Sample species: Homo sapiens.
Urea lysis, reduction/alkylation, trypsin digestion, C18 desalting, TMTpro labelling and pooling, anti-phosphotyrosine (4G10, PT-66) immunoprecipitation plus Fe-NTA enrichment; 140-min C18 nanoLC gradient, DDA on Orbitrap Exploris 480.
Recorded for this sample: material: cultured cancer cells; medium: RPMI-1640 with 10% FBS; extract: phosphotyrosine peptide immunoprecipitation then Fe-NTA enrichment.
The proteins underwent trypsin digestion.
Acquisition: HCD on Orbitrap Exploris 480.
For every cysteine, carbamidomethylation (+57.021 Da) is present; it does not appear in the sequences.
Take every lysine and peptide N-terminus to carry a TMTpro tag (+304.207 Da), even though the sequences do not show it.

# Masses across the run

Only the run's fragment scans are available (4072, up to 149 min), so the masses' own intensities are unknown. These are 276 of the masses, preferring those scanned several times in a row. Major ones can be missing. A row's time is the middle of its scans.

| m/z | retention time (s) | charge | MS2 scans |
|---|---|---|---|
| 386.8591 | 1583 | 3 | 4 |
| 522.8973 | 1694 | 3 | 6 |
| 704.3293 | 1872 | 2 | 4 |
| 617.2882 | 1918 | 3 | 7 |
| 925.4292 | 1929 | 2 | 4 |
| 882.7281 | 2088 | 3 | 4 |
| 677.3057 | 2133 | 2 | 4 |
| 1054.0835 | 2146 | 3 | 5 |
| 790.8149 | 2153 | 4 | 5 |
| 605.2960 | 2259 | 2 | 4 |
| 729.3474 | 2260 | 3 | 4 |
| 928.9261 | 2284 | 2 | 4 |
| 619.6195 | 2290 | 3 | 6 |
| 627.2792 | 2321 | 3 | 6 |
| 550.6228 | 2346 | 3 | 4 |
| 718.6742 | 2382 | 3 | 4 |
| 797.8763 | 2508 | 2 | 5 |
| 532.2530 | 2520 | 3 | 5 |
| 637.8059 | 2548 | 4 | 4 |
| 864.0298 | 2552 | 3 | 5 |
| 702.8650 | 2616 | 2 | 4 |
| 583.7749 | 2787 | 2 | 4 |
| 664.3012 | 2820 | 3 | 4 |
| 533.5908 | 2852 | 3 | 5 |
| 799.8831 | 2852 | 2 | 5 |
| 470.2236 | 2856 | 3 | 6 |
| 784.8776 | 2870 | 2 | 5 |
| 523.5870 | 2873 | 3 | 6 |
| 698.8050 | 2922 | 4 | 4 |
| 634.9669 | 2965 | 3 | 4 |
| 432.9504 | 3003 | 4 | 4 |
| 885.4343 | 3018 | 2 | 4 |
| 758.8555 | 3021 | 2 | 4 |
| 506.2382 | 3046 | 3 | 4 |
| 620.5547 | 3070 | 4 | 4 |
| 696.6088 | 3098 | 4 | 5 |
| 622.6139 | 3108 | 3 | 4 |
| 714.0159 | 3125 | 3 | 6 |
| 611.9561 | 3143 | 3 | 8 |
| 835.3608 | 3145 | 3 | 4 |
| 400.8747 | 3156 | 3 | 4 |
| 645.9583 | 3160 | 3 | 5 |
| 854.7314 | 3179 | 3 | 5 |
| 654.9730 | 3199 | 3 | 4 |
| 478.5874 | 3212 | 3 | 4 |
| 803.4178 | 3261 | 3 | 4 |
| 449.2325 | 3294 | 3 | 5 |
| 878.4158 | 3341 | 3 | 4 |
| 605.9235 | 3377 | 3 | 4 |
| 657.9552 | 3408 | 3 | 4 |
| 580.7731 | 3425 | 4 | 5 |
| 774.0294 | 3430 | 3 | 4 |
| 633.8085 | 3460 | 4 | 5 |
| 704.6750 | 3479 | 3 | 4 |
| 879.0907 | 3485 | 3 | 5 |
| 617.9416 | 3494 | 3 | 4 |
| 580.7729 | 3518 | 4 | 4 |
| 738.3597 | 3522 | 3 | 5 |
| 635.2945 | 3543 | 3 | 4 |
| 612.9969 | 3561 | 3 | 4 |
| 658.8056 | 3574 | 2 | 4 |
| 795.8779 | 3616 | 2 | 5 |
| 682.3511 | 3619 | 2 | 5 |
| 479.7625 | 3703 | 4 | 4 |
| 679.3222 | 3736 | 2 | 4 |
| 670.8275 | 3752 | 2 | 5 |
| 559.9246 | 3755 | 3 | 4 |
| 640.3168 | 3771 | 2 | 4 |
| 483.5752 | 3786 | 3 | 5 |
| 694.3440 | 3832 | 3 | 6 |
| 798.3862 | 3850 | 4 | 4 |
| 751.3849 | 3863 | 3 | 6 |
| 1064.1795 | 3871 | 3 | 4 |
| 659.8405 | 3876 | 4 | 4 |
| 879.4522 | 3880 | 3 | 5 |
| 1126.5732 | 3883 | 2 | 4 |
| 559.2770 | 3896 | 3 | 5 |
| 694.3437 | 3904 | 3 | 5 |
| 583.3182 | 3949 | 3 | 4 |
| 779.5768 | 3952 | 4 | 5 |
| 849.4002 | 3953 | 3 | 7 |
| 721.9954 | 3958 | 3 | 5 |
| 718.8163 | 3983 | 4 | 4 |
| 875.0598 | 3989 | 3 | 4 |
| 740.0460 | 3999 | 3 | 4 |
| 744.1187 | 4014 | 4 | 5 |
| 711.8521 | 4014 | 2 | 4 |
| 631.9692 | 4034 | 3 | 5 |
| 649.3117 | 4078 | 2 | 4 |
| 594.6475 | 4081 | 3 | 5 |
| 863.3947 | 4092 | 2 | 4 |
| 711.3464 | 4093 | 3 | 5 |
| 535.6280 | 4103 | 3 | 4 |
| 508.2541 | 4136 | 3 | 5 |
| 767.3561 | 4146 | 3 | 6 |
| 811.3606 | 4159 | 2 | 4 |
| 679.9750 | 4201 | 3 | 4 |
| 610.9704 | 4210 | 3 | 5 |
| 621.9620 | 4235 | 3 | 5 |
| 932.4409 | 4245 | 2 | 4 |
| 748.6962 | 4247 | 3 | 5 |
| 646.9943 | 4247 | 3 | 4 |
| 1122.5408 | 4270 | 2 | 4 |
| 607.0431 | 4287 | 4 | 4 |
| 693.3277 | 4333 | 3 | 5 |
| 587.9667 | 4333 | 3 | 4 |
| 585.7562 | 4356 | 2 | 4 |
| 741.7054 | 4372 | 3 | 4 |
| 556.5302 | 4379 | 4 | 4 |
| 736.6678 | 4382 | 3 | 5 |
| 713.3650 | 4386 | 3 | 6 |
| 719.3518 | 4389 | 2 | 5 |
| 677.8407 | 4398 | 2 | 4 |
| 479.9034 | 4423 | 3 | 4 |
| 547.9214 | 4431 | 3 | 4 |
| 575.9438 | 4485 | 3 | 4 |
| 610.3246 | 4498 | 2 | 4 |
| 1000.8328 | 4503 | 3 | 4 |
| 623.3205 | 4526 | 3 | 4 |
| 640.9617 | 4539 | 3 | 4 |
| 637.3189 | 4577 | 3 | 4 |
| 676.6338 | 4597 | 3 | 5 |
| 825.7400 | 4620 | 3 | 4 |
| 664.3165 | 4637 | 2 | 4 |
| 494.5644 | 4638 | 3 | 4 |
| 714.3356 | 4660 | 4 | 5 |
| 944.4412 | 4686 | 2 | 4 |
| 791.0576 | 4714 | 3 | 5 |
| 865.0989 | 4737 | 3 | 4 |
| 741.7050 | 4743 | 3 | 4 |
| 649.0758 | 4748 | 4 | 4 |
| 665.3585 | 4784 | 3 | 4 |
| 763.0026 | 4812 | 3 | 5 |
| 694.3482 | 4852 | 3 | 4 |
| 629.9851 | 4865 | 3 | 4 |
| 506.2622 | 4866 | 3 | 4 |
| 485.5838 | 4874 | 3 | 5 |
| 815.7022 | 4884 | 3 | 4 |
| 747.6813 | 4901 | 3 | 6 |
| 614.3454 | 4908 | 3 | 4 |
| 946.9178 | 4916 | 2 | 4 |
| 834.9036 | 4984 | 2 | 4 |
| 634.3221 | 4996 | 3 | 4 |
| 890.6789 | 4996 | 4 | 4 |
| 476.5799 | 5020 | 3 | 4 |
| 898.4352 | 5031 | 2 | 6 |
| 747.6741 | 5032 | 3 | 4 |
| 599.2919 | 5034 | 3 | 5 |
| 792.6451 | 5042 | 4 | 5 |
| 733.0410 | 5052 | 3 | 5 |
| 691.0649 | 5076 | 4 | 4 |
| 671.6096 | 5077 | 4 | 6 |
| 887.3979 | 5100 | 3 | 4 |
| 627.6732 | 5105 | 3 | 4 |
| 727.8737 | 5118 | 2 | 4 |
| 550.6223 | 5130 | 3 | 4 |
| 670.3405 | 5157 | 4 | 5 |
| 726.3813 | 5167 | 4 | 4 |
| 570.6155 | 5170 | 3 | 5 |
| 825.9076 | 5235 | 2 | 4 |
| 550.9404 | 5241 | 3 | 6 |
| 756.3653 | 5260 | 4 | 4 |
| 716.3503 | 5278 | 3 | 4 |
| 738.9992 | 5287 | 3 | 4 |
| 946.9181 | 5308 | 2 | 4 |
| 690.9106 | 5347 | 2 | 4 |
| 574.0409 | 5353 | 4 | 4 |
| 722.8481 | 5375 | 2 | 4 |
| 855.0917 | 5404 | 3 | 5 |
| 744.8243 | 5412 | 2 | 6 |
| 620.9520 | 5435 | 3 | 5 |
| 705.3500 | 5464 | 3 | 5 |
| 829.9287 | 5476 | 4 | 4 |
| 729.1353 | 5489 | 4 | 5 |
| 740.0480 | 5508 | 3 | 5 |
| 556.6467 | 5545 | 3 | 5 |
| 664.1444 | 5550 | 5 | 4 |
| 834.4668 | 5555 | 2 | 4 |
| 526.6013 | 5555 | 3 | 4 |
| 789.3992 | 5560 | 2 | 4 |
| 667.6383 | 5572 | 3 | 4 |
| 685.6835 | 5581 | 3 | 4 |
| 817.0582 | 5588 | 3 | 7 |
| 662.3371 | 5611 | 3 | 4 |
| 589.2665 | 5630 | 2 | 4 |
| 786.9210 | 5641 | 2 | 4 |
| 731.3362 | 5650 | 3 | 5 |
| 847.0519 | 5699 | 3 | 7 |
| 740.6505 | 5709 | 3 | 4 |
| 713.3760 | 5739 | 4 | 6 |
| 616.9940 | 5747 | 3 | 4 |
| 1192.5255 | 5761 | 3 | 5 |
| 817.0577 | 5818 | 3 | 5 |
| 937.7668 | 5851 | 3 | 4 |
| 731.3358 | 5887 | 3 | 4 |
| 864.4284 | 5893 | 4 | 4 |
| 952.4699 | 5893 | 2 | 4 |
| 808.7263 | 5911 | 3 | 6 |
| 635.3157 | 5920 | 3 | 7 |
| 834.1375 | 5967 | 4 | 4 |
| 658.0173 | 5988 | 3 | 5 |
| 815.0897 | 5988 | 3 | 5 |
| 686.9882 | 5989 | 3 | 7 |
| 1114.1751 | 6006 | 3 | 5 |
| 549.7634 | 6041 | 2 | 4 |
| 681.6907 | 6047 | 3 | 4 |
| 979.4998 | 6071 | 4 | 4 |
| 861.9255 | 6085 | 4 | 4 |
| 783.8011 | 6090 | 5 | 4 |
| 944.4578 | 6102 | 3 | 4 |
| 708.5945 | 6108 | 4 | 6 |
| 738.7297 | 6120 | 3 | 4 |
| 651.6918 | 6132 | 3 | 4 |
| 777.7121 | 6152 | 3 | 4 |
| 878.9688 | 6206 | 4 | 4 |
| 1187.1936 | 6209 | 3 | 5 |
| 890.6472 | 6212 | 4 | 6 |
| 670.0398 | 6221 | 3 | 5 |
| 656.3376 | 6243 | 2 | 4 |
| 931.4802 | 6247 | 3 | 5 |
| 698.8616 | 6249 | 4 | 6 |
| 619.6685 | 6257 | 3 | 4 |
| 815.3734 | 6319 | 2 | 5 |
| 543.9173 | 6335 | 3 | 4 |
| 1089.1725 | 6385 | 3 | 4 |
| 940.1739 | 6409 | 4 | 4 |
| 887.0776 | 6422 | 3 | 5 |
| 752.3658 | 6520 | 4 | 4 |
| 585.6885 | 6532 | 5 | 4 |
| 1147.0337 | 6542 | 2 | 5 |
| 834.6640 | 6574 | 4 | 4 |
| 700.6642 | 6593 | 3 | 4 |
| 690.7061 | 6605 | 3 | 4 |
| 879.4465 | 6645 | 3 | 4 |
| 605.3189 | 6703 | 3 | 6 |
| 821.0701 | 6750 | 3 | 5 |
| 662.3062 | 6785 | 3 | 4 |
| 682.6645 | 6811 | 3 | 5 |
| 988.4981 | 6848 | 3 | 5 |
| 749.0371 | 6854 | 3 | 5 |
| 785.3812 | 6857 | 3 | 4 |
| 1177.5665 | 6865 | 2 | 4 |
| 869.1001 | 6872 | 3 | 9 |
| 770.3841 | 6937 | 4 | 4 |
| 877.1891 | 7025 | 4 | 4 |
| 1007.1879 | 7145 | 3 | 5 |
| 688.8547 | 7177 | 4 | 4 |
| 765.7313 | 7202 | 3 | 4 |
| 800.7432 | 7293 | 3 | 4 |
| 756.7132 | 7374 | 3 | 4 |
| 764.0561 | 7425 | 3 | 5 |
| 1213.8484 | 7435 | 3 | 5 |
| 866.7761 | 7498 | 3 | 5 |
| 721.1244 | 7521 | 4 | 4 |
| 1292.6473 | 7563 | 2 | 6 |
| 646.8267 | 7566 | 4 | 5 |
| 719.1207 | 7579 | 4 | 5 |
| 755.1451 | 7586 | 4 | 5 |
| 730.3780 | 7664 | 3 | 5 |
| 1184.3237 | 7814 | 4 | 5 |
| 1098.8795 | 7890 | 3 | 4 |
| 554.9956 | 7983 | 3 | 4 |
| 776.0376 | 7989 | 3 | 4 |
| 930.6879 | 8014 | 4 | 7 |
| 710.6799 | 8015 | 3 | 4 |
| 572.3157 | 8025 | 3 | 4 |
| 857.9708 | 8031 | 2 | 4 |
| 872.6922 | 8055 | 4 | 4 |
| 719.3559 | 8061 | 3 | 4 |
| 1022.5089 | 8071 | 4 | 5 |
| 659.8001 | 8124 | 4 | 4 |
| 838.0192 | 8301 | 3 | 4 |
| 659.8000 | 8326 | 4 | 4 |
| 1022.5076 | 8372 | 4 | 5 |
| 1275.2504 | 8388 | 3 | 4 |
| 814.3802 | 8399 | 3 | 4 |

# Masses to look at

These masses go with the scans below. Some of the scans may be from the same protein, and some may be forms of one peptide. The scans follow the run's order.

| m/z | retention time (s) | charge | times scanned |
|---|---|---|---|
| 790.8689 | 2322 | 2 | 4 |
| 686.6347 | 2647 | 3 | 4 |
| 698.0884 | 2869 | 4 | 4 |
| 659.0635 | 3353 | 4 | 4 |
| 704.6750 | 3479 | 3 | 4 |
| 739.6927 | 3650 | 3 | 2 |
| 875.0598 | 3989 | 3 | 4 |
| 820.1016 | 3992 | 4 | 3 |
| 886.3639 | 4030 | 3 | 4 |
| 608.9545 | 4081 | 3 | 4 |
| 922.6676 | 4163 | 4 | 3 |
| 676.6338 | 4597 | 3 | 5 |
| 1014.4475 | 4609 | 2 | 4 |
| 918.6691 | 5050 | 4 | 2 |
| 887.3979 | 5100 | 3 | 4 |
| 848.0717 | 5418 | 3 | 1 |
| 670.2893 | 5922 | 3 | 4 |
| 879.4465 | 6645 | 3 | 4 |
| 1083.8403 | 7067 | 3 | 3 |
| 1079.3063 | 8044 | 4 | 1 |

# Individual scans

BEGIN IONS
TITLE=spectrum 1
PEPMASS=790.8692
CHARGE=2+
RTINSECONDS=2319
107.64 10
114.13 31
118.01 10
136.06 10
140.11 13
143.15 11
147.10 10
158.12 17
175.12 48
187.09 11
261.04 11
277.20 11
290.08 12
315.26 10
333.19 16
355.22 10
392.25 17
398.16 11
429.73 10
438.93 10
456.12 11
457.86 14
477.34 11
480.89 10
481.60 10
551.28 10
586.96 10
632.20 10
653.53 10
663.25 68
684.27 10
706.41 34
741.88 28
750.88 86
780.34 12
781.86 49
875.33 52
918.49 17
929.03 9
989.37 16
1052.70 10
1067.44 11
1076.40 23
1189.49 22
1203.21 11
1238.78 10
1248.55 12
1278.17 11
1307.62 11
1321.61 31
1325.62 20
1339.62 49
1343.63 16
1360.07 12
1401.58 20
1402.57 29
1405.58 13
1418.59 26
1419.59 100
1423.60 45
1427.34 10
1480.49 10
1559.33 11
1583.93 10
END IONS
Matches: {"SLSNPDY(+79.97)SGTR": "firm, 99%"}
Explained peaks: y1+ +R at 175.12, y3+ +GT at 333.19, y5+ +Y(+79.97)S at 663.25, y7+ +PD at 875.33, y8+ +N at 989.37, y9+ +S at 1076.40, y10+ +L at 1189.49, b1+ +S at 392.25, b4+ +LSN at 706.41, b6+ +PD at 918.49, b8+ +Y(+79.97)S at 1248.55, a2+ at 477.34, parent-H3PO4++ at 741.88, parent-H2O++ at 781.86, int(PDY(+79.97)) at 456.12

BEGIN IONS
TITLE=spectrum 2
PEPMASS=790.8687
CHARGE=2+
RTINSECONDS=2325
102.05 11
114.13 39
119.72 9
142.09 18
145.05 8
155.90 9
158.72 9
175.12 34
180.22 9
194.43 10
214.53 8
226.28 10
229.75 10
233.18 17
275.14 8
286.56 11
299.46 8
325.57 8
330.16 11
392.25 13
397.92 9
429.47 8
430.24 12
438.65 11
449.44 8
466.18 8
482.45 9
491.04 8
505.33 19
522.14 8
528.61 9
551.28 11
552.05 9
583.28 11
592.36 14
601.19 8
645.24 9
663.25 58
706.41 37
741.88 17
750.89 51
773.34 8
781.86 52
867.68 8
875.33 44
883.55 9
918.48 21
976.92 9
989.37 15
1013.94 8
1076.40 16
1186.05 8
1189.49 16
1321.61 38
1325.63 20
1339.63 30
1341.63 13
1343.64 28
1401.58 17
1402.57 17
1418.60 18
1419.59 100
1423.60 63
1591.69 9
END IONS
Same precursor as scan 1 and at about the same time. The peaks in common include that scan's b4+, b6+, y1+, y5+, y7+, y8+, y9+ and y10+.
Matches: {"SLSNPDY(+79.97)SGTR": "firm, 99%"}
Explained peaks: y1+ +R at 175.12, y5+ at 663.25, y7+ +PD at 875.33, y8+ +N at 989.37, y9+ +S at 1076.40, y10+ +L at 1189.49, b1+ +S at 392.25, b2+ +L at 505.33, b3+ +S at 592.36, b4+ +N at 706.41, b6+ +PD at 918.48, y5-H2O+ at 645.24, parent-H3PO4++ at 741.88, parent-H2O++ at 781.86

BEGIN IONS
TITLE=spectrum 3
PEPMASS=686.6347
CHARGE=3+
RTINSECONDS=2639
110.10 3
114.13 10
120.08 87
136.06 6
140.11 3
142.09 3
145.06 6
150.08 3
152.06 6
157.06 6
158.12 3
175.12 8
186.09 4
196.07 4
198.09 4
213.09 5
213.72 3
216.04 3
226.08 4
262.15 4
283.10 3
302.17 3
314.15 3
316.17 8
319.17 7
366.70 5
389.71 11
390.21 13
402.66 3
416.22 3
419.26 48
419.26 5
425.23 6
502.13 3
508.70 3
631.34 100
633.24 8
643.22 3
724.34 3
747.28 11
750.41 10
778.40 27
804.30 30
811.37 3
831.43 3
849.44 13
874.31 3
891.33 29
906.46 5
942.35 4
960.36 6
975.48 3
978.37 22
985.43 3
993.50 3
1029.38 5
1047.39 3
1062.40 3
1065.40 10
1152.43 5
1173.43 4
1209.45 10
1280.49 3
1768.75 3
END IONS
Matches: {"NPDFAGSSSSGNY(+79.97)AGSR": "firm, 99%"}
Explained peaks: y1+ +R at 175.12, y2+ +S at 262.15, y3+ +G at 319.17, y4+ +A at 390.21, y5+ +Y(+79.97) at 633.24, y6+ +N at 747.28, y7+ +G at 804.30, y7++ at 402.66, y8+ +S at 891.33, y9+ +S at 978.37, y10+ +S at 1065.40, y11+ +S at 1152.43, y12+ +G at 1209.45, y13+ +A at 1280.49, b1+ +N at 419.26, b3+ +PD at 631.34, b4+ +F at 778.40, b5+ +A at 849.44, b6+ +G at 906.46, b7+ +S at 993.50, y8-NH3+ at 874.31, y9-H2O+ at 960.36, y10-H2O+ at 1047.39, b5-H2O+ at 831.43, b7-H2O+ at 975.48, a4+ at 750.41, int(GS) at 145.06, int(PD) at 213.09, int(SGNY(+79.97)) at 502.13, immonium F at 120.08, immonium Y(ph) at 216.04

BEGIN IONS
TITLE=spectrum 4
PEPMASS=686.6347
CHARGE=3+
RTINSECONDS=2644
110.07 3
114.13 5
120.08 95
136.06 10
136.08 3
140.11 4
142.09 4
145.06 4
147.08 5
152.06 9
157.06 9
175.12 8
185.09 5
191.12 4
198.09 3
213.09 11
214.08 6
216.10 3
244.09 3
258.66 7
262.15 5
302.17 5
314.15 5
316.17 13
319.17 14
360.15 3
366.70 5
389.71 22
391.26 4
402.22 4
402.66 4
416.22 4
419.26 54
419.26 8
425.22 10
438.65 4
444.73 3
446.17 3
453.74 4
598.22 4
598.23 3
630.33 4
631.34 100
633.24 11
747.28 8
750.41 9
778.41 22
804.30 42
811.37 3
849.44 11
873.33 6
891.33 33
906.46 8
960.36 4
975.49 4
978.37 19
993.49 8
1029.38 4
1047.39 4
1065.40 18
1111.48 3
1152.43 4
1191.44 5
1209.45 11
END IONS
Same precursor as scan 3 and at about the same time. Shared peaks include that scan's y6+, y7+, y7++, y8+, y9+, y10+, y11+ and y12+.
Matches: {"NPDFAGSSSSGNY(+79.97)AGSR": "firm, 99%"}
Explained peaks: y1+ +R at 175.12, y2+ +S at 262.15, y3+ +G at 319.17, y5+ +Y(+79.97)A at 633.24, y6+ +N at 747.28, y7+ +G at 804.30, y7++ at 402.66, y8+ +S at 891.33, y8++ at 446.17, y9+ +S at 978.37, y10+ +S at 1065.40, y11+ +S at 1152.43, y12+ +G at 1209.45, b1+ +N at 419.26, b3+ +PD at 631.34, b4+ +F at 778.41, b5+ +A at 849.44, b6+ +G at 906.46, b7+ +S at 993.49, y8-H2O+ at 873.33, y9-H2O+ at 960.36, y10-H2O+ at 1047.39, y12-H2O+ at 1191.44, b7-H2O+ at 975.49, a1+ at 391.26, a4+ at 750.41, int(GS) at 145.06, int(PD-CO) at 185.09, int(AGS-H2O) at 198.09, int(PD) at 213.09, int(AGS) at 216.10, int(PDF) at 360.15, immonium F at 120.08, immonium Y at 136.08

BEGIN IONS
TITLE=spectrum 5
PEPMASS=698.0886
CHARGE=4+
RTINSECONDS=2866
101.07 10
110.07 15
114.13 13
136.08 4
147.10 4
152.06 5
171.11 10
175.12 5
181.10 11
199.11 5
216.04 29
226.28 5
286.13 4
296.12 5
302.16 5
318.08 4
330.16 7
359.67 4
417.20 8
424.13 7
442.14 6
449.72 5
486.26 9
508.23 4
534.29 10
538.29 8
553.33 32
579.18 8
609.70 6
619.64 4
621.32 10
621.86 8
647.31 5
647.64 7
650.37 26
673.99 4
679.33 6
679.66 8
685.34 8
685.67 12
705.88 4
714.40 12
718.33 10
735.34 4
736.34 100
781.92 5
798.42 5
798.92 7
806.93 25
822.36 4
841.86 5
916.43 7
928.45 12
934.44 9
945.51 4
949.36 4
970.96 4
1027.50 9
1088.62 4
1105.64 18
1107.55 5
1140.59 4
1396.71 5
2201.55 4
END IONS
Matches: {"NDSDPTY(+79.97)GQQGHPNTWKR": "firm, 99%"}
Explained peaks: y1+ +R at 175.12, y6+ at 1105.64, y6++ at 553.33, y7++ +H at 621.86, y8++ +G at 650.37, y9++ +Q at 714.40, y11++ +GQ at 806.93, y11+++ at 538.29, y12++ +Y(+79.97) at 928.45, y14++ +PT at 1027.50, y14+++ at 685.34, b2+ +ND at 534.29, b3+ +S at 621.32, b4+ +D at 736.34, b6+ +PT at 934.44, y6-NH3+ at 1088.62, y9-NH3++ at 705.88, y11-NH3++ at 798.42, b4-H2O+ at 718.33, b6-H2O+ at 916.43, int(PT-CO) at 171.11, int(PT-H2O) at 181.10, int(PT) at 199.11, int(PTY(+79.97)-H2O) at 424.13, int(PTY(+79.97)) at 442.14, immonium Q at 101.07, immonium H at 110.07, immonium Y at 136.08, immonium Y(ph) at 216.04, y14+++ 13C at 685.67, y11-NH3++ 13C at 798.92

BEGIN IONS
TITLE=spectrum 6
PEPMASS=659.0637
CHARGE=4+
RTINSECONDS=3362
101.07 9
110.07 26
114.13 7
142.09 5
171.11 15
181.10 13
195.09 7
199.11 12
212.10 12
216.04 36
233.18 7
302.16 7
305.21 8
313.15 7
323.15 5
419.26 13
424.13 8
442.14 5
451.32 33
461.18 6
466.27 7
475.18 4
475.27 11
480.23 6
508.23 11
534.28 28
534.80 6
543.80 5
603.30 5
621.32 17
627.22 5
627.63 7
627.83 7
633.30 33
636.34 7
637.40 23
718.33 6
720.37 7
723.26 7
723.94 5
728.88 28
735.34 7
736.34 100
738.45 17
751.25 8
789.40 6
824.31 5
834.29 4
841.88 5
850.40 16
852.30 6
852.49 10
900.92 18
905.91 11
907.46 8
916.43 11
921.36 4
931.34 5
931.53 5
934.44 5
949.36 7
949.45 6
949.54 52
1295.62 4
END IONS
Compared with scan 5, the neutral mass is about 156.10 Da lighter. The peaks in common include scan 5's b2+, b3+, b4+ and b6+. Shifted by that mass, divided by the ion's charge: that scan's y6+ to 949.54 (y5+ here), y6++ to 475.27 (y5++ here), y7++ to 543.80 (y6++ here), y9++ to 636.34 (y8++ here), y11++ to 728.88 (y10++ here).
Matches: {"NDSDPTY(+79.97)GQQGHPNTWK": "firm, 99%"}
Explained peaks: y1+ +K at 451.32, y2+ +W at 637.40, y3+ +T at 738.45, y4+ +N at 852.49, y5+ +P at 949.54, y5++ at 475.27, y6++ +H at 543.80, y8++ +QG at 636.34, y10++ +GQ at 728.88, y11++ +Y(+79.97) at 850.40, y12++ +T at 900.92, y13++ +P at 949.45, y13+++ at 633.30, b1+ +N at 419.26, b2+ +D at 534.28, b3+ +S at 621.32, b4+ +D at 736.34, b6+ +PT at 934.44, y5-H2O+ at 931.53, y5-H2O++ at 466.27, y6-H2O++ at 534.80, y8-NH3++ at 627.83, y10-NH3++ at 720.37, y11-NH3++ at 841.88, b3-H2O+ at 603.30, b4-H2O+ at 718.33, b6-H2O+ at 916.43, int(PT-CO) at 171.11, int(PT-H2O) at 181.10, int(GH) at 195.09, int(PT) at 199.11, int(PN) at 212.10, int(PNT) at 313.15, int(QGH) at 323.15, int(PTY(+79.97)-H2O) at 424.13, int(PTY(+79.97)) at 442.14, int(PTY(+79.97)GQ) at 627.22, immonium Q at 101.07, immonium H at 110.07, immonium Y(ph) at 216.04, tag ion at 305.21

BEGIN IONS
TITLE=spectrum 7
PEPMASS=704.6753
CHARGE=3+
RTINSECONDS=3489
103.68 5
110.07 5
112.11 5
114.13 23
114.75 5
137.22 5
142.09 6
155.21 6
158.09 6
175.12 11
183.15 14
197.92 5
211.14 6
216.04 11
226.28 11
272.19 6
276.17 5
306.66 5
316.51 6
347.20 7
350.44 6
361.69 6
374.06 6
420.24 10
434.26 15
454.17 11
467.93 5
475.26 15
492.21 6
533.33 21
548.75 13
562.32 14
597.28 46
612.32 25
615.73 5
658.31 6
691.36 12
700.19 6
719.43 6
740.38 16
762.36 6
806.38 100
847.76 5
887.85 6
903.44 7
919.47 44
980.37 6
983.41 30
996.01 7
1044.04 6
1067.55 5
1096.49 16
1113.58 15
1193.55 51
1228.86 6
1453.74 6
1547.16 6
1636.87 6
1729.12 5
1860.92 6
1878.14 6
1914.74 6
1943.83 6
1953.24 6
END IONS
Matches: {"EQEDLPLY(+79.97)QHQATR": "firm, 99%"}
Explained peaks: y1+ +R at 175.12, y2+ +T at 276.17, y3+ +A at 347.20, y4+ +Q at 475.26, y5+ +H at 612.32, y5++ at 306.66, y6+ +Q at 740.38, y7+ +Y(+79.97) at 983.41, y7++ at 492.21, y8+ +L at 1096.49, y8++ at 548.75, y9+ +P at 1193.55, y9++ at 597.28, b1+ +E at 434.26, b2+ +Q at 562.32, b3+ +E at 691.36, b4+ +D at 806.38, b5+ +L at 919.47, y1-NH3+ at 158.09, y6-H2O++ at 361.69, int(LP-CO) at 183.15, int(LP) at 211.14, int(PLY(+79.97)) at 454.17, immonium H at 110.07, immonium Y(ph) at 216.04

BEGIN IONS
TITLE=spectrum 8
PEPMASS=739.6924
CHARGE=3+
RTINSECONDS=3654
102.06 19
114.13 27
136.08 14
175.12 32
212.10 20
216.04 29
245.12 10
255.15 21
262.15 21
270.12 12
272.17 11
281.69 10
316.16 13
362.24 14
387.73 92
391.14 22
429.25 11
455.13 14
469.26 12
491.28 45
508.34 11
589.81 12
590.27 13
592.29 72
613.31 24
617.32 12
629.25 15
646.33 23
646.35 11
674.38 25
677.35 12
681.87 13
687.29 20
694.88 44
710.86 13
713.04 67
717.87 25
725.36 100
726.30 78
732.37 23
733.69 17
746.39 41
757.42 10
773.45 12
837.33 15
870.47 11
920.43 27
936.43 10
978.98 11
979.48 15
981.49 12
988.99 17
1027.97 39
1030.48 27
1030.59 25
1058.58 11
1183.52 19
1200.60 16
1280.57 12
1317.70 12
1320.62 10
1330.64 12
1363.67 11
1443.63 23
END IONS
Matches: {"TRPDYPGSLAEPNY(+79.97)PR": "firm, 99%"}
Explained peaks: y1+ +R at 175.12, y2+ +P at 272.17, y4+ +NY(+79.97) at 629.25, y5+ +P at 726.30, y10+ at 1183.52, y11+ +P at 1280.57, y12+ +Y at 1443.63, b2++ +TR at 281.69, b4++ +PD at 387.73, b5++ +Y at 469.26, b8++ +PGS at 589.81, b9++ +L at 646.35, b10++ +A at 681.87, b11++ +E at 746.39, y2-NH3+ at 255.15, y6-H2O+ at 837.33, b4-NH3+ at 757.42, parent-H2O+++ at 733.69, int(PNY(+79.97)) at 455.13, immonium E at 102.06, immonium Y at 136.08, immonium Y(ph) at 216.04

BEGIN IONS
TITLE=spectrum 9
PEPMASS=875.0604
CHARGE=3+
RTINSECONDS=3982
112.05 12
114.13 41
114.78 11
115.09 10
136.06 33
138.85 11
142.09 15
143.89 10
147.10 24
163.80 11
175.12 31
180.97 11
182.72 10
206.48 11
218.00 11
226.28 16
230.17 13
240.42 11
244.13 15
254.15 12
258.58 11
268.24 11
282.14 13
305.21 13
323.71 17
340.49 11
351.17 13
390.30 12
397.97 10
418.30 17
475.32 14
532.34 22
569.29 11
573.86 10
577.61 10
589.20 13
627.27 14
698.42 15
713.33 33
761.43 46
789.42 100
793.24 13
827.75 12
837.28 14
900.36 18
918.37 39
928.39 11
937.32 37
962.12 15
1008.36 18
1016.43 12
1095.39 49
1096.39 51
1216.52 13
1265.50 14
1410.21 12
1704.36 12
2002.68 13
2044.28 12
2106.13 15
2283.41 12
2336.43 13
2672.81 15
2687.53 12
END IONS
Matches: {"LGGPCPPSSNSGISATCY(+79.97)GSGGR": "good, 90%"}
Explained peaks: y1+ +R at 175.12, y8+ at 937.32, y9+ +A at 1008.36, y10+ +S at 1095.39, y12+ +GI at 1265.50, b1+ +L at 418.30, b2+ +G at 475.32, b3+ +G at 532.34, b5+ +PC at 789.42, a1+ at 390.30, a5+ at 761.43, int(PPS) at 282.14, tag ion at 305.21, y10+ 13C at 1096.39

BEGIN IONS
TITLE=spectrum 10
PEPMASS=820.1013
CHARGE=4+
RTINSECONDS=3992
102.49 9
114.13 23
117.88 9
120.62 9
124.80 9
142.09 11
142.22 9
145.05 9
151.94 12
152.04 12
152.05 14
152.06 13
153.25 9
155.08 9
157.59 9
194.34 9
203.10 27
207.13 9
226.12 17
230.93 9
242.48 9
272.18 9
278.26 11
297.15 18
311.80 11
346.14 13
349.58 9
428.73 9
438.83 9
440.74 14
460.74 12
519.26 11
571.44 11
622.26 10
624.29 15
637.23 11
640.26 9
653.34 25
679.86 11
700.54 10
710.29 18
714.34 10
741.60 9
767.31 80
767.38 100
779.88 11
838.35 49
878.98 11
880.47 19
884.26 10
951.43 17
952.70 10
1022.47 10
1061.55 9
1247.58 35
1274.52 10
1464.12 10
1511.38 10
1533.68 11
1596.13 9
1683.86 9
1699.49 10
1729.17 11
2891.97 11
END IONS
Matches: {"SSSSNLGADDGY(+79.97)M(+15.99)PM(+15.99)TPGAALAGSGSGSCR": "good, 85%"}
Explained peaks: y7+ at 710.29, y8+ +G at 767.31, y9+ +A at 838.35, y10+ +L at 951.43, y11+ +A at 1022.47, y14+ +PGA at 1247.58, y14++ at 624.29, b4+ at 653.34, b5+ +N at 767.38, b6+ +L at 880.47, int(PGA) at 226.12, int(PGAA) at 297.15, int(PM(+15.99)T) at 346.14

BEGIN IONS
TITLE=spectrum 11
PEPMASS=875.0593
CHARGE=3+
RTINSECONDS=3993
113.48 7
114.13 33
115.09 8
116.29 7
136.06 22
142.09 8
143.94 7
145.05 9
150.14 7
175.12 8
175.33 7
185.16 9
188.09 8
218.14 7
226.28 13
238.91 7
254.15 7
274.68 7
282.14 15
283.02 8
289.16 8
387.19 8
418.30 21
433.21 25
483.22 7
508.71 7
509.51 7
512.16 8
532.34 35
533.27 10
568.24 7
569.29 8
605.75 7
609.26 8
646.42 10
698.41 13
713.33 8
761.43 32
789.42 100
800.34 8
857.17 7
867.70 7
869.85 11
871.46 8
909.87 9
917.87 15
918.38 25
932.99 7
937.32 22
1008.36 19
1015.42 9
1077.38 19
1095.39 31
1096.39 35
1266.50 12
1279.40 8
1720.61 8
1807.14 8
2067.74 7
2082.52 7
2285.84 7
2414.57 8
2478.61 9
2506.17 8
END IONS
Same precursor as scan 9 and at about the same time. The peaks in common include that scan's b1+, b3+, b5+, y1+, y8+, y9+ and y10+.
Matches: {"LGGPCPPSSNSGISATCY(+79.97)GSGGR": "good, 90%"}
Explained peaks: y1+ +R at 175.12, y3+ +GG at 289.16, y5+ +GS at 433.21, y8+ +TCY(+79.97) at 937.32, y9+ +A at 1008.36, y10+ +S at 1095.39, y18++ at 917.87, b1+ +L at 418.30, b3+ +GG at 532.34, b5+ +PC at 789.42, y10-H2O+ at 1077.38, a5+ at 761.43, int(PPS) at 282.14, int(PPSSN) at 483.22, y18++ 13C at 918.38, y10+ 13C at 1096.39

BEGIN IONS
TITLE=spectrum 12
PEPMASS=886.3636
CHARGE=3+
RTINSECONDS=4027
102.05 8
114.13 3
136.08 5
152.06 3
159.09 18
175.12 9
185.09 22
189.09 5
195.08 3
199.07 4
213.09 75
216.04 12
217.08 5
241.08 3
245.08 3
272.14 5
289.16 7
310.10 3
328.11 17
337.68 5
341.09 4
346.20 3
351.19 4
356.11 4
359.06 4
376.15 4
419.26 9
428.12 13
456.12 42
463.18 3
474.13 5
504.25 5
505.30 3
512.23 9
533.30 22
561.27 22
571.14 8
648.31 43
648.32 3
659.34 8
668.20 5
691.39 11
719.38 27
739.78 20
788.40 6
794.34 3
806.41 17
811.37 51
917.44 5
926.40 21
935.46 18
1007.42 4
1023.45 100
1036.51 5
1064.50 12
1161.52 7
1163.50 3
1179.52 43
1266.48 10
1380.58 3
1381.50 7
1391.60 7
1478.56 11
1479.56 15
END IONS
Matches: {"NNWSEEDPDY(+79.97)PDYSGSQNR": "firm, 99%"}
Explained peaks: y1+ +R at 175.12, y2+ +N at 289.16, y4+ +SQ at 504.25, y5+ +G at 561.27, y6+ +S at 648.31, y7+ +Y at 811.37, y8+ +D at 926.40, y9+ +P at 1023.45, y9++ at 512.23, y10+ +Y(+79.97) at 1266.48, y11+ +D at 1381.50, y12+ +P at 1478.56, y12++ at 739.78, b1+ +N at 419.26, b2+ +N at 533.30, b3+ +W at 719.38, b4+ +S at 806.41, b5+ +E at 935.46, b6+ +E at 1064.50, b7+ +D at 1179.52, b9+ +PD at 1391.60, y2-NH3+ at 272.14, y7-NH3+ at 794.34, b4-H2O+ at 788.40, b5-H2O+ at 917.44, b7-H2O+ at 1161.52, a2+ at 505.30, a3+ at 691.39, a6+ at 1036.51, int(DP-CO) at 185.09, int(SE-CO) at 189.09, int(SE-H2O) at 199.07, int(DP) at 213.09, int(SE) at 217.08, int(ED) at 245.08, int(DPD) at 328.11, int(Y(+79.97)P) at 341.09, int(DY(+79.97)) at 359.06, int(PDY) at 376.15, int(PDY(+79.97)) at 456.12, int(PDYS) at 463.18, int(DPDY(+79.97)) at 571.14, int(PDY(+79.97)PD) at 668.20, immonium E at 102.05, immonium Y at 136.08, immonium W at 159.09, immonium Y(ph) at 216.04, y12+ 13C at 1479.56

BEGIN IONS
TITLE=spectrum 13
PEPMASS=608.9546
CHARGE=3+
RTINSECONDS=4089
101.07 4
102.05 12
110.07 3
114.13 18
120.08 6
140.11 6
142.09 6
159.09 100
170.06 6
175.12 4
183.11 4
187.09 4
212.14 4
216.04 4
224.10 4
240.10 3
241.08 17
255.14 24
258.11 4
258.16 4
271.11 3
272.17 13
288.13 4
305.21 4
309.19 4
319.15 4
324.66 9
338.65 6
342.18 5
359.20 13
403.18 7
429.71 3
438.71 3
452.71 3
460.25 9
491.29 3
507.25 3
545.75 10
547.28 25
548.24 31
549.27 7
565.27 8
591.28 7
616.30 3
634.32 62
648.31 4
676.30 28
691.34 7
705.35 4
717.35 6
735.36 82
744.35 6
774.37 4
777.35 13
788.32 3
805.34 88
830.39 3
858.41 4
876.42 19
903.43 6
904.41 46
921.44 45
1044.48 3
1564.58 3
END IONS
Matches: {"Y(+79.97)QEVWTSSTSPR": "firm, 99%"}
Explained peaks: y1+ +R at 175.12, y2+ +P at 272.17, y3+ +S at 359.20, y4+ +T at 460.25, y5+ +S at 547.28, y6+ +S at 634.32, y7+ +T at 735.36, y8+ +W at 921.44, b1+ +Y(+79.97) at 548.24, b2+ +Q at 676.30, b3+ +E at 805.34, b4+ +V at 904.41, y2-NH3+ at 255.14, y3-NH3+ at 342.18, y6-H2O+ at 616.30, y7-H2O+ at 717.35, y8-H2O+ at 903.43, y8-NH3++ at 452.71, b3-NH3+ at 788.32, a2+ at 648.31, a3+ at 777.35, a4+ at 876.42, int(QE-H2O) at 240.10, int(QE) at 258.11, int(WT) at 288.13, immonium Q at 101.07, immonium E at 102.05, immonium W at 159.09, immonium Y(ph) at 216.04, tag ion at 305.21

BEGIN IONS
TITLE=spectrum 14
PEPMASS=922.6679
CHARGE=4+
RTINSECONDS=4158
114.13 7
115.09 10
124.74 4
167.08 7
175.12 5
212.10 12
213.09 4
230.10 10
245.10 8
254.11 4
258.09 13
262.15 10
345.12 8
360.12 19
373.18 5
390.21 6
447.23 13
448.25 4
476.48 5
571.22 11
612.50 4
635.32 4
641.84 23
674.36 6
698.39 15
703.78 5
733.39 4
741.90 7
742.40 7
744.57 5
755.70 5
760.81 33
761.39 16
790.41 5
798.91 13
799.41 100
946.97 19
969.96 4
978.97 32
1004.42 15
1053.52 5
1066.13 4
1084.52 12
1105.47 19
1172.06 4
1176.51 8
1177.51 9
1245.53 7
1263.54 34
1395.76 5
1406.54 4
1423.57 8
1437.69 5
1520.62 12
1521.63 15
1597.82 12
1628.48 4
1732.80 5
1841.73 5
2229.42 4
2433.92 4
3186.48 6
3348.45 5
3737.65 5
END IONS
Matches: {"EDGKEDISDPM(+15.99)DPNPCSATY(+79.97)SNLGQSR": "firm, 99%"}
Explained peaks: y1+ +R at 175.12, y2+ +S at 262.15, y3+ +Q at 390.21, y4+ +G at 447.23, y6+ +NL at 674.36, y7+ +S at 761.39, y8+ +Y(+79.97) at 1004.42, y9+ +T at 1105.47, y10+ +A at 1176.51, y11+ +S at 1263.54, y12+ +C at 1423.57, y13+ +P at 1520.62, y13++ at 760.81, b6++ at 641.84, b7+ +I at 1395.76, b7++ at 698.39, b8++ +S at 741.90, b9+ +D at 1597.82, b9++ at 799.41, b12++ +PM(+15.99)D at 978.97, b14++ +PN at 1084.52, y3-NH3+ at 373.18, y11-H2O+ at 1245.53, y12-NH3+ at 1406.54, b8-NH3++ at 733.39, b9-H2O++ at 790.41, b12-H2O++ at 969.96, int(PN) at 212.10, int(DP) at 213.09, int(PC-CO) at 230.10, int(PM(+15.99)) at 245.10, int(PC) at 258.09, int(PCS) at 345.12, int(DPM(+15.99)) at 360.12, int(PM(+15.99)DPN) at 571.22, b8++ 13C at 742.40, y10+ 13C at 1177.51, y13+ 13C at 1521.63

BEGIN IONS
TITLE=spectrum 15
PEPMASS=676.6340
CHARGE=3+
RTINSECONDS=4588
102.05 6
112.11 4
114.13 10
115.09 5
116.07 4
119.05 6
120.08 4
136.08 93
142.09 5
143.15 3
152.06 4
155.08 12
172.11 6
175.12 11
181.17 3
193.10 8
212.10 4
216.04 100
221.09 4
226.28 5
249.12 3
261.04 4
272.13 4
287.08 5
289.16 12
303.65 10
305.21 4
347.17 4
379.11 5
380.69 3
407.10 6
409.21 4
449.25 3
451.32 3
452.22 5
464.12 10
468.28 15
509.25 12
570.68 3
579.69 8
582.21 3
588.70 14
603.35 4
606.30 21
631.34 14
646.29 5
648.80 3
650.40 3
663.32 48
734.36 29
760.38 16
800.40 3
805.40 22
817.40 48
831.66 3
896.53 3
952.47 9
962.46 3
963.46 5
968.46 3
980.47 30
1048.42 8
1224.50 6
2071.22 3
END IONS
Matches: {"YYEGYY(+79.97)AAGPGYGGR": "firm, 99%"}
Explained peaks: y1+ +R at 175.12, y3+ +GG at 289.16, y4+ +Y at 452.22, y5+ +G at 509.25, y6+ +P at 606.30, y6++ at 303.65, y7+ +G at 663.32, y8+ +A at 734.36, y9+ +A at 805.40, y10+ +Y(+79.97) at 1048.42, b1+ +Y at 468.28, b2+ +Y at 631.34, b3+ +E at 760.38, b4+ +G at 817.40, b5+ +Y at 980.47, y3-NH3+ at 272.13, y7-NH3+ at 646.29, b5-H2O+ at 962.46, a2+ at 603.35, a5+ at 952.47, int(GP) at 155.08, int(GY-CO) at 193.10, int(GPG) at 212.10, int(GY) at 221.09, int(YY(+79.97)-CO) at 379.11, int(YY(+79.97)) at 407.10, int(GYY(+79.97)) at 464.12, immonium E at 102.05, immonium Y at 136.08, immonium Y(ph) at 216.04, tag ion at 305.21

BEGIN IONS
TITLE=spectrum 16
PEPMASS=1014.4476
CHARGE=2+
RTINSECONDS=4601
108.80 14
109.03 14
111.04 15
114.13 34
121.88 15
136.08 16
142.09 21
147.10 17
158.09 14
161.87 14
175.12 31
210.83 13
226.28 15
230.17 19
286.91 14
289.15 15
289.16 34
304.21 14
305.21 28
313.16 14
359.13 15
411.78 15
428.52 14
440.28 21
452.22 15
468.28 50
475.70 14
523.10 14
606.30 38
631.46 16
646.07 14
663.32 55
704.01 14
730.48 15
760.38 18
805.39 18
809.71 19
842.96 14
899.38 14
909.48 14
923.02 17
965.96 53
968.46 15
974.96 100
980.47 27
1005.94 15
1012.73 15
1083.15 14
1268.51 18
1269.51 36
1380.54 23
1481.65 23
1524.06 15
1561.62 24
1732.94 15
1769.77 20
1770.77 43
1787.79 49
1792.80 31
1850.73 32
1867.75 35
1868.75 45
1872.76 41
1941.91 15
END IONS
The same neutral mass as scan 15, at another charge and at about the same time. Recurring here: scan 15's b3+, b5+, y1+, y3+, y4+, y6+, y7+ and y9+.
Matches: {"YYEGYY(+79.97)AAGPGYGGR": "fair, 70%", "YYEGY(+79.97)YAAGPGYGGR": "speculative, 25%"}
The fragments leave the site open.
Explained peaks (top candidate): y1+ +R at 175.12, y3+ +GG at 289.16, y4+ +Y at 452.22, y6+ +PG at 606.30, y7+ +G at 663.32, y9+ +AA at 805.39, y12+ +GYY(+79.97) at 1268.51, b1+ +Y at 468.28, b3+ +YE at 760.38, b5+ +GY at 980.47, y1-NH3+ at 158.09, a1+ at 440.28, parent-NH3++ at 1005.94, immonium Y at 136.08, tag ion at 305.21

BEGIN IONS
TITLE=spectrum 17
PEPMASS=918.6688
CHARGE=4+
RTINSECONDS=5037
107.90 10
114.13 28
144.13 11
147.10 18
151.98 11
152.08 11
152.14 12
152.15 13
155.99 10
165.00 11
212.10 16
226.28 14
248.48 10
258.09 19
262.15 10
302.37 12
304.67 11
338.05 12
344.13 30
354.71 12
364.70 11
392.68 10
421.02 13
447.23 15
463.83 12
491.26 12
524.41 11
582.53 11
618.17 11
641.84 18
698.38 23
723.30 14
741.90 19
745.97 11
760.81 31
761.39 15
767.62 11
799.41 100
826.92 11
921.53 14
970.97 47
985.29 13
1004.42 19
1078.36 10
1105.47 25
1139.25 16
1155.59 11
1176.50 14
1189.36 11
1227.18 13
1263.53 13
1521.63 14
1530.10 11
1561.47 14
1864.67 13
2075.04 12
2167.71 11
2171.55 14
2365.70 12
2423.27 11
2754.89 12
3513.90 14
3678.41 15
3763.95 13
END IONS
Relative to scan 14, this peptide measures about 16.00 Da lighter. Shared peaks include scan 14's y2+, y4+, y7+, y8+, y9+, y10+, y11+ and y13++. Shifted by that mass, divided by the ion's charge: that scan's b12++ to 970.97.
Matches: {"EDGKEDISDPMDPNPCSATY(+79.97)SNLGQSR": "firm, 99%"}
Explained peaks: y2+ +SR at 262.15, y4+ +GQ at 447.23, y7+ +SNL at 761.39, y8+ +Y(+79.97) at 1004.42, y9+ +T at 1105.47, y10+ +A at 1176.50, y11+ +S at 1263.53, y13++ +PC at 760.81, b6++ at 641.84, b7++ +I at 698.38, b8++ +S at 741.90, b9++ +D at 799.41, b12++ +PMD at 970.97, int(DPM) at 344.13

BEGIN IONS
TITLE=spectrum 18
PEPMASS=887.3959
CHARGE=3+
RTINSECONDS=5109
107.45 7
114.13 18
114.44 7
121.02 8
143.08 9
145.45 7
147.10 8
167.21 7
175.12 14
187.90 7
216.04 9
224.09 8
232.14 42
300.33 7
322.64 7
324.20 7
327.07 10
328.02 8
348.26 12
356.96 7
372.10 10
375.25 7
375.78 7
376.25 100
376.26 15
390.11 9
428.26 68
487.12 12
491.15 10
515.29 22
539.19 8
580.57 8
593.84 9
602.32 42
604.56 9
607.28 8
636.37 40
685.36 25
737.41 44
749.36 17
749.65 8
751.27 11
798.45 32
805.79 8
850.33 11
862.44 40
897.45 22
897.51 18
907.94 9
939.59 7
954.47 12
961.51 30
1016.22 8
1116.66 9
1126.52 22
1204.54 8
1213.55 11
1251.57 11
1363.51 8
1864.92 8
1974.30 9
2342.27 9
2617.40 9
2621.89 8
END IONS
Matches: {"APYTCGGDSDQY(+79.97)VLM(+15.99)SSPVGR": "firm, 99%"}
Explained peaks: y1+ +R at 175.12, y2+ +G at 232.14, y4+ +PV at 428.26, y5+ +S at 515.29, y6+ +S at 602.32, y7+ +M(+15.99) at 749.36, y8+ +L at 862.44, y9+ +V at 961.51, y10+ +Y(+79.97) at 1204.54, b1+ +A at 376.25, b3+ +PY at 636.37, b4+ +T at 737.41, b5+ +C at 897.45, b6+ +G at 954.47, b8+ +GD at 1126.52, b9+ +S at 1213.55, y7-CH4SO+ at 685.36, y8-CH4SO+ at 798.45, y9-CH4SO+ at 897.51, a1+ at 348.26, int(QY(+79.97)) at 372.10, int(CGGD) at 390.11, int(DQY(+79.97)) at 487.12, immonium Y(ph) at 216.04

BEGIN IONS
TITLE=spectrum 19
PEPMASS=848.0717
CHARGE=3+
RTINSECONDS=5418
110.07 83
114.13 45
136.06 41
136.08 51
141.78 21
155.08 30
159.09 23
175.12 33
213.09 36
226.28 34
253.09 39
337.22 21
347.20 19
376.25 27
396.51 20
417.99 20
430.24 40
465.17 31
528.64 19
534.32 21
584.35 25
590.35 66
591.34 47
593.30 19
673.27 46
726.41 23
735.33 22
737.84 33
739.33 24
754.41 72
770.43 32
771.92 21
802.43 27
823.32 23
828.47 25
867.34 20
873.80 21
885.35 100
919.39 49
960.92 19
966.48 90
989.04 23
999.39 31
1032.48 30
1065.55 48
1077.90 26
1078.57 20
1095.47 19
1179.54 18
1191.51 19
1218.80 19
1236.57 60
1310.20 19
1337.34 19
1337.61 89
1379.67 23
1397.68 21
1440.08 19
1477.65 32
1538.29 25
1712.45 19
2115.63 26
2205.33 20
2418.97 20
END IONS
Matches: {"TQGYPDVPGPLNNPDY(+79.97)PGTR": "firm, 99%"}
Explained peaks: y1+ +R at 175.12, y4+ +PGT at 430.24, y5+ +Y(+79.97) at 673.27, y7+ +PD at 885.35, y8+ +N at 999.39, y13+ at 1477.65, y13++ at 739.33, b2+ +TQ at 534.32, b3+ +G at 591.34, b4+ +Y at 754.41, b6+ +PD at 966.48, b7+ +V at 1065.55, y7-H2O+ at 867.34, a4+ at 726.41, int(PGPLNN) at 593.30, immonium Y at 136.08

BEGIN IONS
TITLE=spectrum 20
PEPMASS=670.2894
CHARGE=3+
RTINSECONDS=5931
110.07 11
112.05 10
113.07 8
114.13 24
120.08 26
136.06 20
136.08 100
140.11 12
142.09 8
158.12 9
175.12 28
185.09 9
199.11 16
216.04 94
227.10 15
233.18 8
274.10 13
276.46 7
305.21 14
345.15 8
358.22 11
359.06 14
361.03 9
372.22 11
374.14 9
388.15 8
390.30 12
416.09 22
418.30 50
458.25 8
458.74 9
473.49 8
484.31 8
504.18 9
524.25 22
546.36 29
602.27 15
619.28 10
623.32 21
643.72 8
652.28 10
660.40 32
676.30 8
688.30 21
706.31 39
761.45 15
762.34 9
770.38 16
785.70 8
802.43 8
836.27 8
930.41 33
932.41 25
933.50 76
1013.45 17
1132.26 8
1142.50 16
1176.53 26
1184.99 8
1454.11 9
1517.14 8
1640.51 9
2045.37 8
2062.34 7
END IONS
Matches: {"Y(+79.97)ASPEM(+15.99)CFVFSDR": "firm, 99%"}
Explained peaks: y1+ +R at 175.12, y4+ +FSD at 524.25, y5+ +V at 623.32, y6+ +F at 770.38, y7+ +C at 930.41, y10++ +PEM(+15.99) at 652.28, b2+ +Y(+79.97)A at 619.28, b3+ +S at 706.31, b5+ +PE at 932.41, y8-CH4SO+ at 1013.45, y9-CH4SO+ at 1142.50, b3-H2O+ at 688.30, int(PEM(+15.99)) at 374.14, immonium F at 120.08, immonium Y at 136.08, immonium Y(ph) at 216.04, tag ion at 305.21

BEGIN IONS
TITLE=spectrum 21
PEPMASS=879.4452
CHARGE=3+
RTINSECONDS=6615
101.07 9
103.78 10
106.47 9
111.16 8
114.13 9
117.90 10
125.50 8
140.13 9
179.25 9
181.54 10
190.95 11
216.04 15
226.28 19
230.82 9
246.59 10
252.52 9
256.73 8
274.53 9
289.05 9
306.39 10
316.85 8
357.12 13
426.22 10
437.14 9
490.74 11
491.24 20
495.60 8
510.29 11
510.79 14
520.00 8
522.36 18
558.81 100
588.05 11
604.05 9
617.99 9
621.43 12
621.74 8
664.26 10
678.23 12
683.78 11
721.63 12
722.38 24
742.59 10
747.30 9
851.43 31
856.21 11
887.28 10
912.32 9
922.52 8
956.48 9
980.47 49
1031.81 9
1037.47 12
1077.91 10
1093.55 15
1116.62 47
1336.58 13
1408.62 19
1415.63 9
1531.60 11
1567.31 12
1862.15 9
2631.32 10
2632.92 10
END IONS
Matches: {"ACSVEELY(+79.97)AIPPDADVAK": "firm, 99%"}
Explained peaks: y2+ +AK at 522.36, y3+ +V at 621.43, y6+ +DAD at 922.52, y7++ +P at 510.29, y8+ +P at 1116.62, y8++ at 558.81, b4+ at 722.38, b5+ +E at 851.43, b6+ +E at 980.47, b7+ +L at 1093.55, b8+ +Y(+79.97) at 1336.58, immonium Y(ph) at 216.04, y7++ 13C at 510.79

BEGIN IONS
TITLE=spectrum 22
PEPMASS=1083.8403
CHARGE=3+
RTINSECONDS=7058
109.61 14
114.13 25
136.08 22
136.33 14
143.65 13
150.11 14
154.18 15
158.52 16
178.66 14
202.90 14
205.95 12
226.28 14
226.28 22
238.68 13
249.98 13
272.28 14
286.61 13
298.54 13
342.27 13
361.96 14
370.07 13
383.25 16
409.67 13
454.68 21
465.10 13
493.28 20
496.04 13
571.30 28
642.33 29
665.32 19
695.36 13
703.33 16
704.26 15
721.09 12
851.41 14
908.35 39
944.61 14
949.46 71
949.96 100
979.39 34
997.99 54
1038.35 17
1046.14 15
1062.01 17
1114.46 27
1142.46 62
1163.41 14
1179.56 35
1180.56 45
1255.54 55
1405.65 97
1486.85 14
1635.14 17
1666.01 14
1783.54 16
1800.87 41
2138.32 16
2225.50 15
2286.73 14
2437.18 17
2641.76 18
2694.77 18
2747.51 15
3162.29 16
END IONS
Matches: {"GGMDY(+79.97)AYIPPPGLQPEPGYGYAPNQGR": "good, 90%"}
Explained peaks: y5+ at 571.30, y6+ +A at 642.33, y11+ at 1179.56, y13+ +PE at 1405.65, y13++ at 703.33, y17+ at 1800.87, y18++ +P at 949.46, y19++ +P at 997.99, b4+ at 665.32, b5+ +Y(+79.97) at 908.35, b6+ +A at 979.39, b7+ +Y at 1142.46, b8+ +I at 1255.54, a7+ at 1114.46, int(PPGLQ) at 493.28, immonium Y at 136.08, y18++ 13C at 949.96, y11+ 13C at 1180.56

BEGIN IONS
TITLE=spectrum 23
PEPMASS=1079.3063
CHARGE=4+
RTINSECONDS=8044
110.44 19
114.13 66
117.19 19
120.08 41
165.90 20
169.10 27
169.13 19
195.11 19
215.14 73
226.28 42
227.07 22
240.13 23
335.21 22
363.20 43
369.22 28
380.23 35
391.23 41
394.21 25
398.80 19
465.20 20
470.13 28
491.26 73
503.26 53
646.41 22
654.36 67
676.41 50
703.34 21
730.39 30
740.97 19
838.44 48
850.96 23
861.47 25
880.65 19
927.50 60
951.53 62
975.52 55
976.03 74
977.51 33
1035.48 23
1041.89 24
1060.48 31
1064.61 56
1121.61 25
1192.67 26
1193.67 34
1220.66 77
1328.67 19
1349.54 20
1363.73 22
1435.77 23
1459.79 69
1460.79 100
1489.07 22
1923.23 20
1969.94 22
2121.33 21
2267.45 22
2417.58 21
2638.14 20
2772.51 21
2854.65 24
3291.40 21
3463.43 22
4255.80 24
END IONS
Matches: {"AFMPSILQNETY(+79.97)GALLSGSPPPAQPAAPSTTSAPPLPPR": "good, 90%"}
Explained peaks: y3+ +PPR at 369.22, y6+ +PPL at 676.41, y12+ at 1220.66, y15+ +PAA at 1459.79, y20++ at 975.52, b3+ +AFM at 654.36, b5+ +PS at 838.44, b6+ +I at 951.53, b7+ +L at 1064.61, b8+ +Q at 1192.67, b10+ +NE at 1435.77, int(PAA) at 240.13, int(PPPA) at 363.20, int(PPAQ) at 394.21, int(PPPAQ) at 491.26, immonium F at 120.08, y20++ 13C at 976.03, b8+ 13C at 1193.67, y15+ 13C at 1460.79

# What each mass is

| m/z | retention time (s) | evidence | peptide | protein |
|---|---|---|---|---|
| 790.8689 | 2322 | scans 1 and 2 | SLSNPDY(+79.97)SGTR | TMC5 |
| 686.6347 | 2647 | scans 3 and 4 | NPDFAGSSSSGNY(+79.97)AGSR | TMC5 |
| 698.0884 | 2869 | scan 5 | NDSDPTY(+79.97)GQQGHPNTWKR | LPP |
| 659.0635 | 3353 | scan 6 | NDSDPTY(+79.97)GQQGHPNTWK | LPP |
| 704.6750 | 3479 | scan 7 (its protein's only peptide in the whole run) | EQEDLPLY(+79.97)QHQATR | PATJ (rests on one peptide) |
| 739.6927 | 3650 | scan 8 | TRPDYPGSLAEPNY(+79.97)PR | TMC5 |
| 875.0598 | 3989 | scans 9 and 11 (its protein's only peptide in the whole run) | LGGPCPPSSNSGISATCY(+79.97)GSGGR | PMEPA1 (rests on one peptide) |
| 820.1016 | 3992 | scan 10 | SSSSNLGADDGY(+79.97)M(+15.99)PM(+15.99)TPGAALAGSGSGSCR | IRS2 |
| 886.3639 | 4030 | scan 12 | NNWSEEDPDY(+79.97)PDYSGSQNR | TMC5 |
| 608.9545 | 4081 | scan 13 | Y(+79.97)QEVWTSSTSPR | PEAK1 |
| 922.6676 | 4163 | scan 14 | EDGKEDISDPM(+15.99)DPNPCSATY(+79.97)SNLGQSR | PEAK1 |
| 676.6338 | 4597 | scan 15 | YYEGYY(+79.97)AAGPGYGGR | LPP |
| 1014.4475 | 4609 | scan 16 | YYEGYY(+79.97)AAGPGYGGR (site uncertain) | LPP |
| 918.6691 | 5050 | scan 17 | EDGKEDISDPMDPNPCSATY(+79.97)SNLGQSR | PEAK1 |
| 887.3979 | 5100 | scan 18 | APYTCGGDSDQY(+79.97)VLM(+15.99)SSPVGR | IRS2 |
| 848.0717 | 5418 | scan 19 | TQGYPDVPGPLNNPDY(+79.97)PGTR | TMC5 |
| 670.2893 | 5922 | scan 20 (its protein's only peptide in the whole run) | Y(+79.97)ASPEM(+15.99)CFVFSDR | ADSL (rests on one peptide) |
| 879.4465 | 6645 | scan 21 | ACSVEELY(+79.97)AIPPDADVAK | PEAK1 |
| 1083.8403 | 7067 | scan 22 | GGMDY(+79.97)AYIPPPGLQPEPGYGYAPNQGR | LPP |
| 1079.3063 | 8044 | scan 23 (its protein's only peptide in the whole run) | AFMPSILQNETY(+79.97)GALLSGSPPPAQPAAPSTTSAPPLPPR | ASAP2 (rests on one peptide) |

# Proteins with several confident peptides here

- Scans 1, 2, 3, 4, 8, 12 and 19: 5 peptides of Transmembrane channel-like protein 5 (TMC5, Q6UXY8). These scans cover residues 7-25, 32-51, 61-87 and 134-150 of its 1006 residues.
- Scans 5, 6, 15, 16 and 22: 4 peptides of Lipoma-preferred partner (LPP, Q93052). These scans cover residues 269-328 of its 612 residues.
- Scans 10 and 18: 2 peptides of Insulin receptor substrate 2 (IRS2, Q9Y4H2). These scans cover residues 642-671 and 812-832 of its 1338 residues.
- Scans 13, 14, 17 and 21: 3 peptides of Inactive tyrosine-protein kinase PEAK1 (PEAK1, Q9H792). These scans cover residues 531-542, 790-807 and 1088-1114 of its 1746 residues.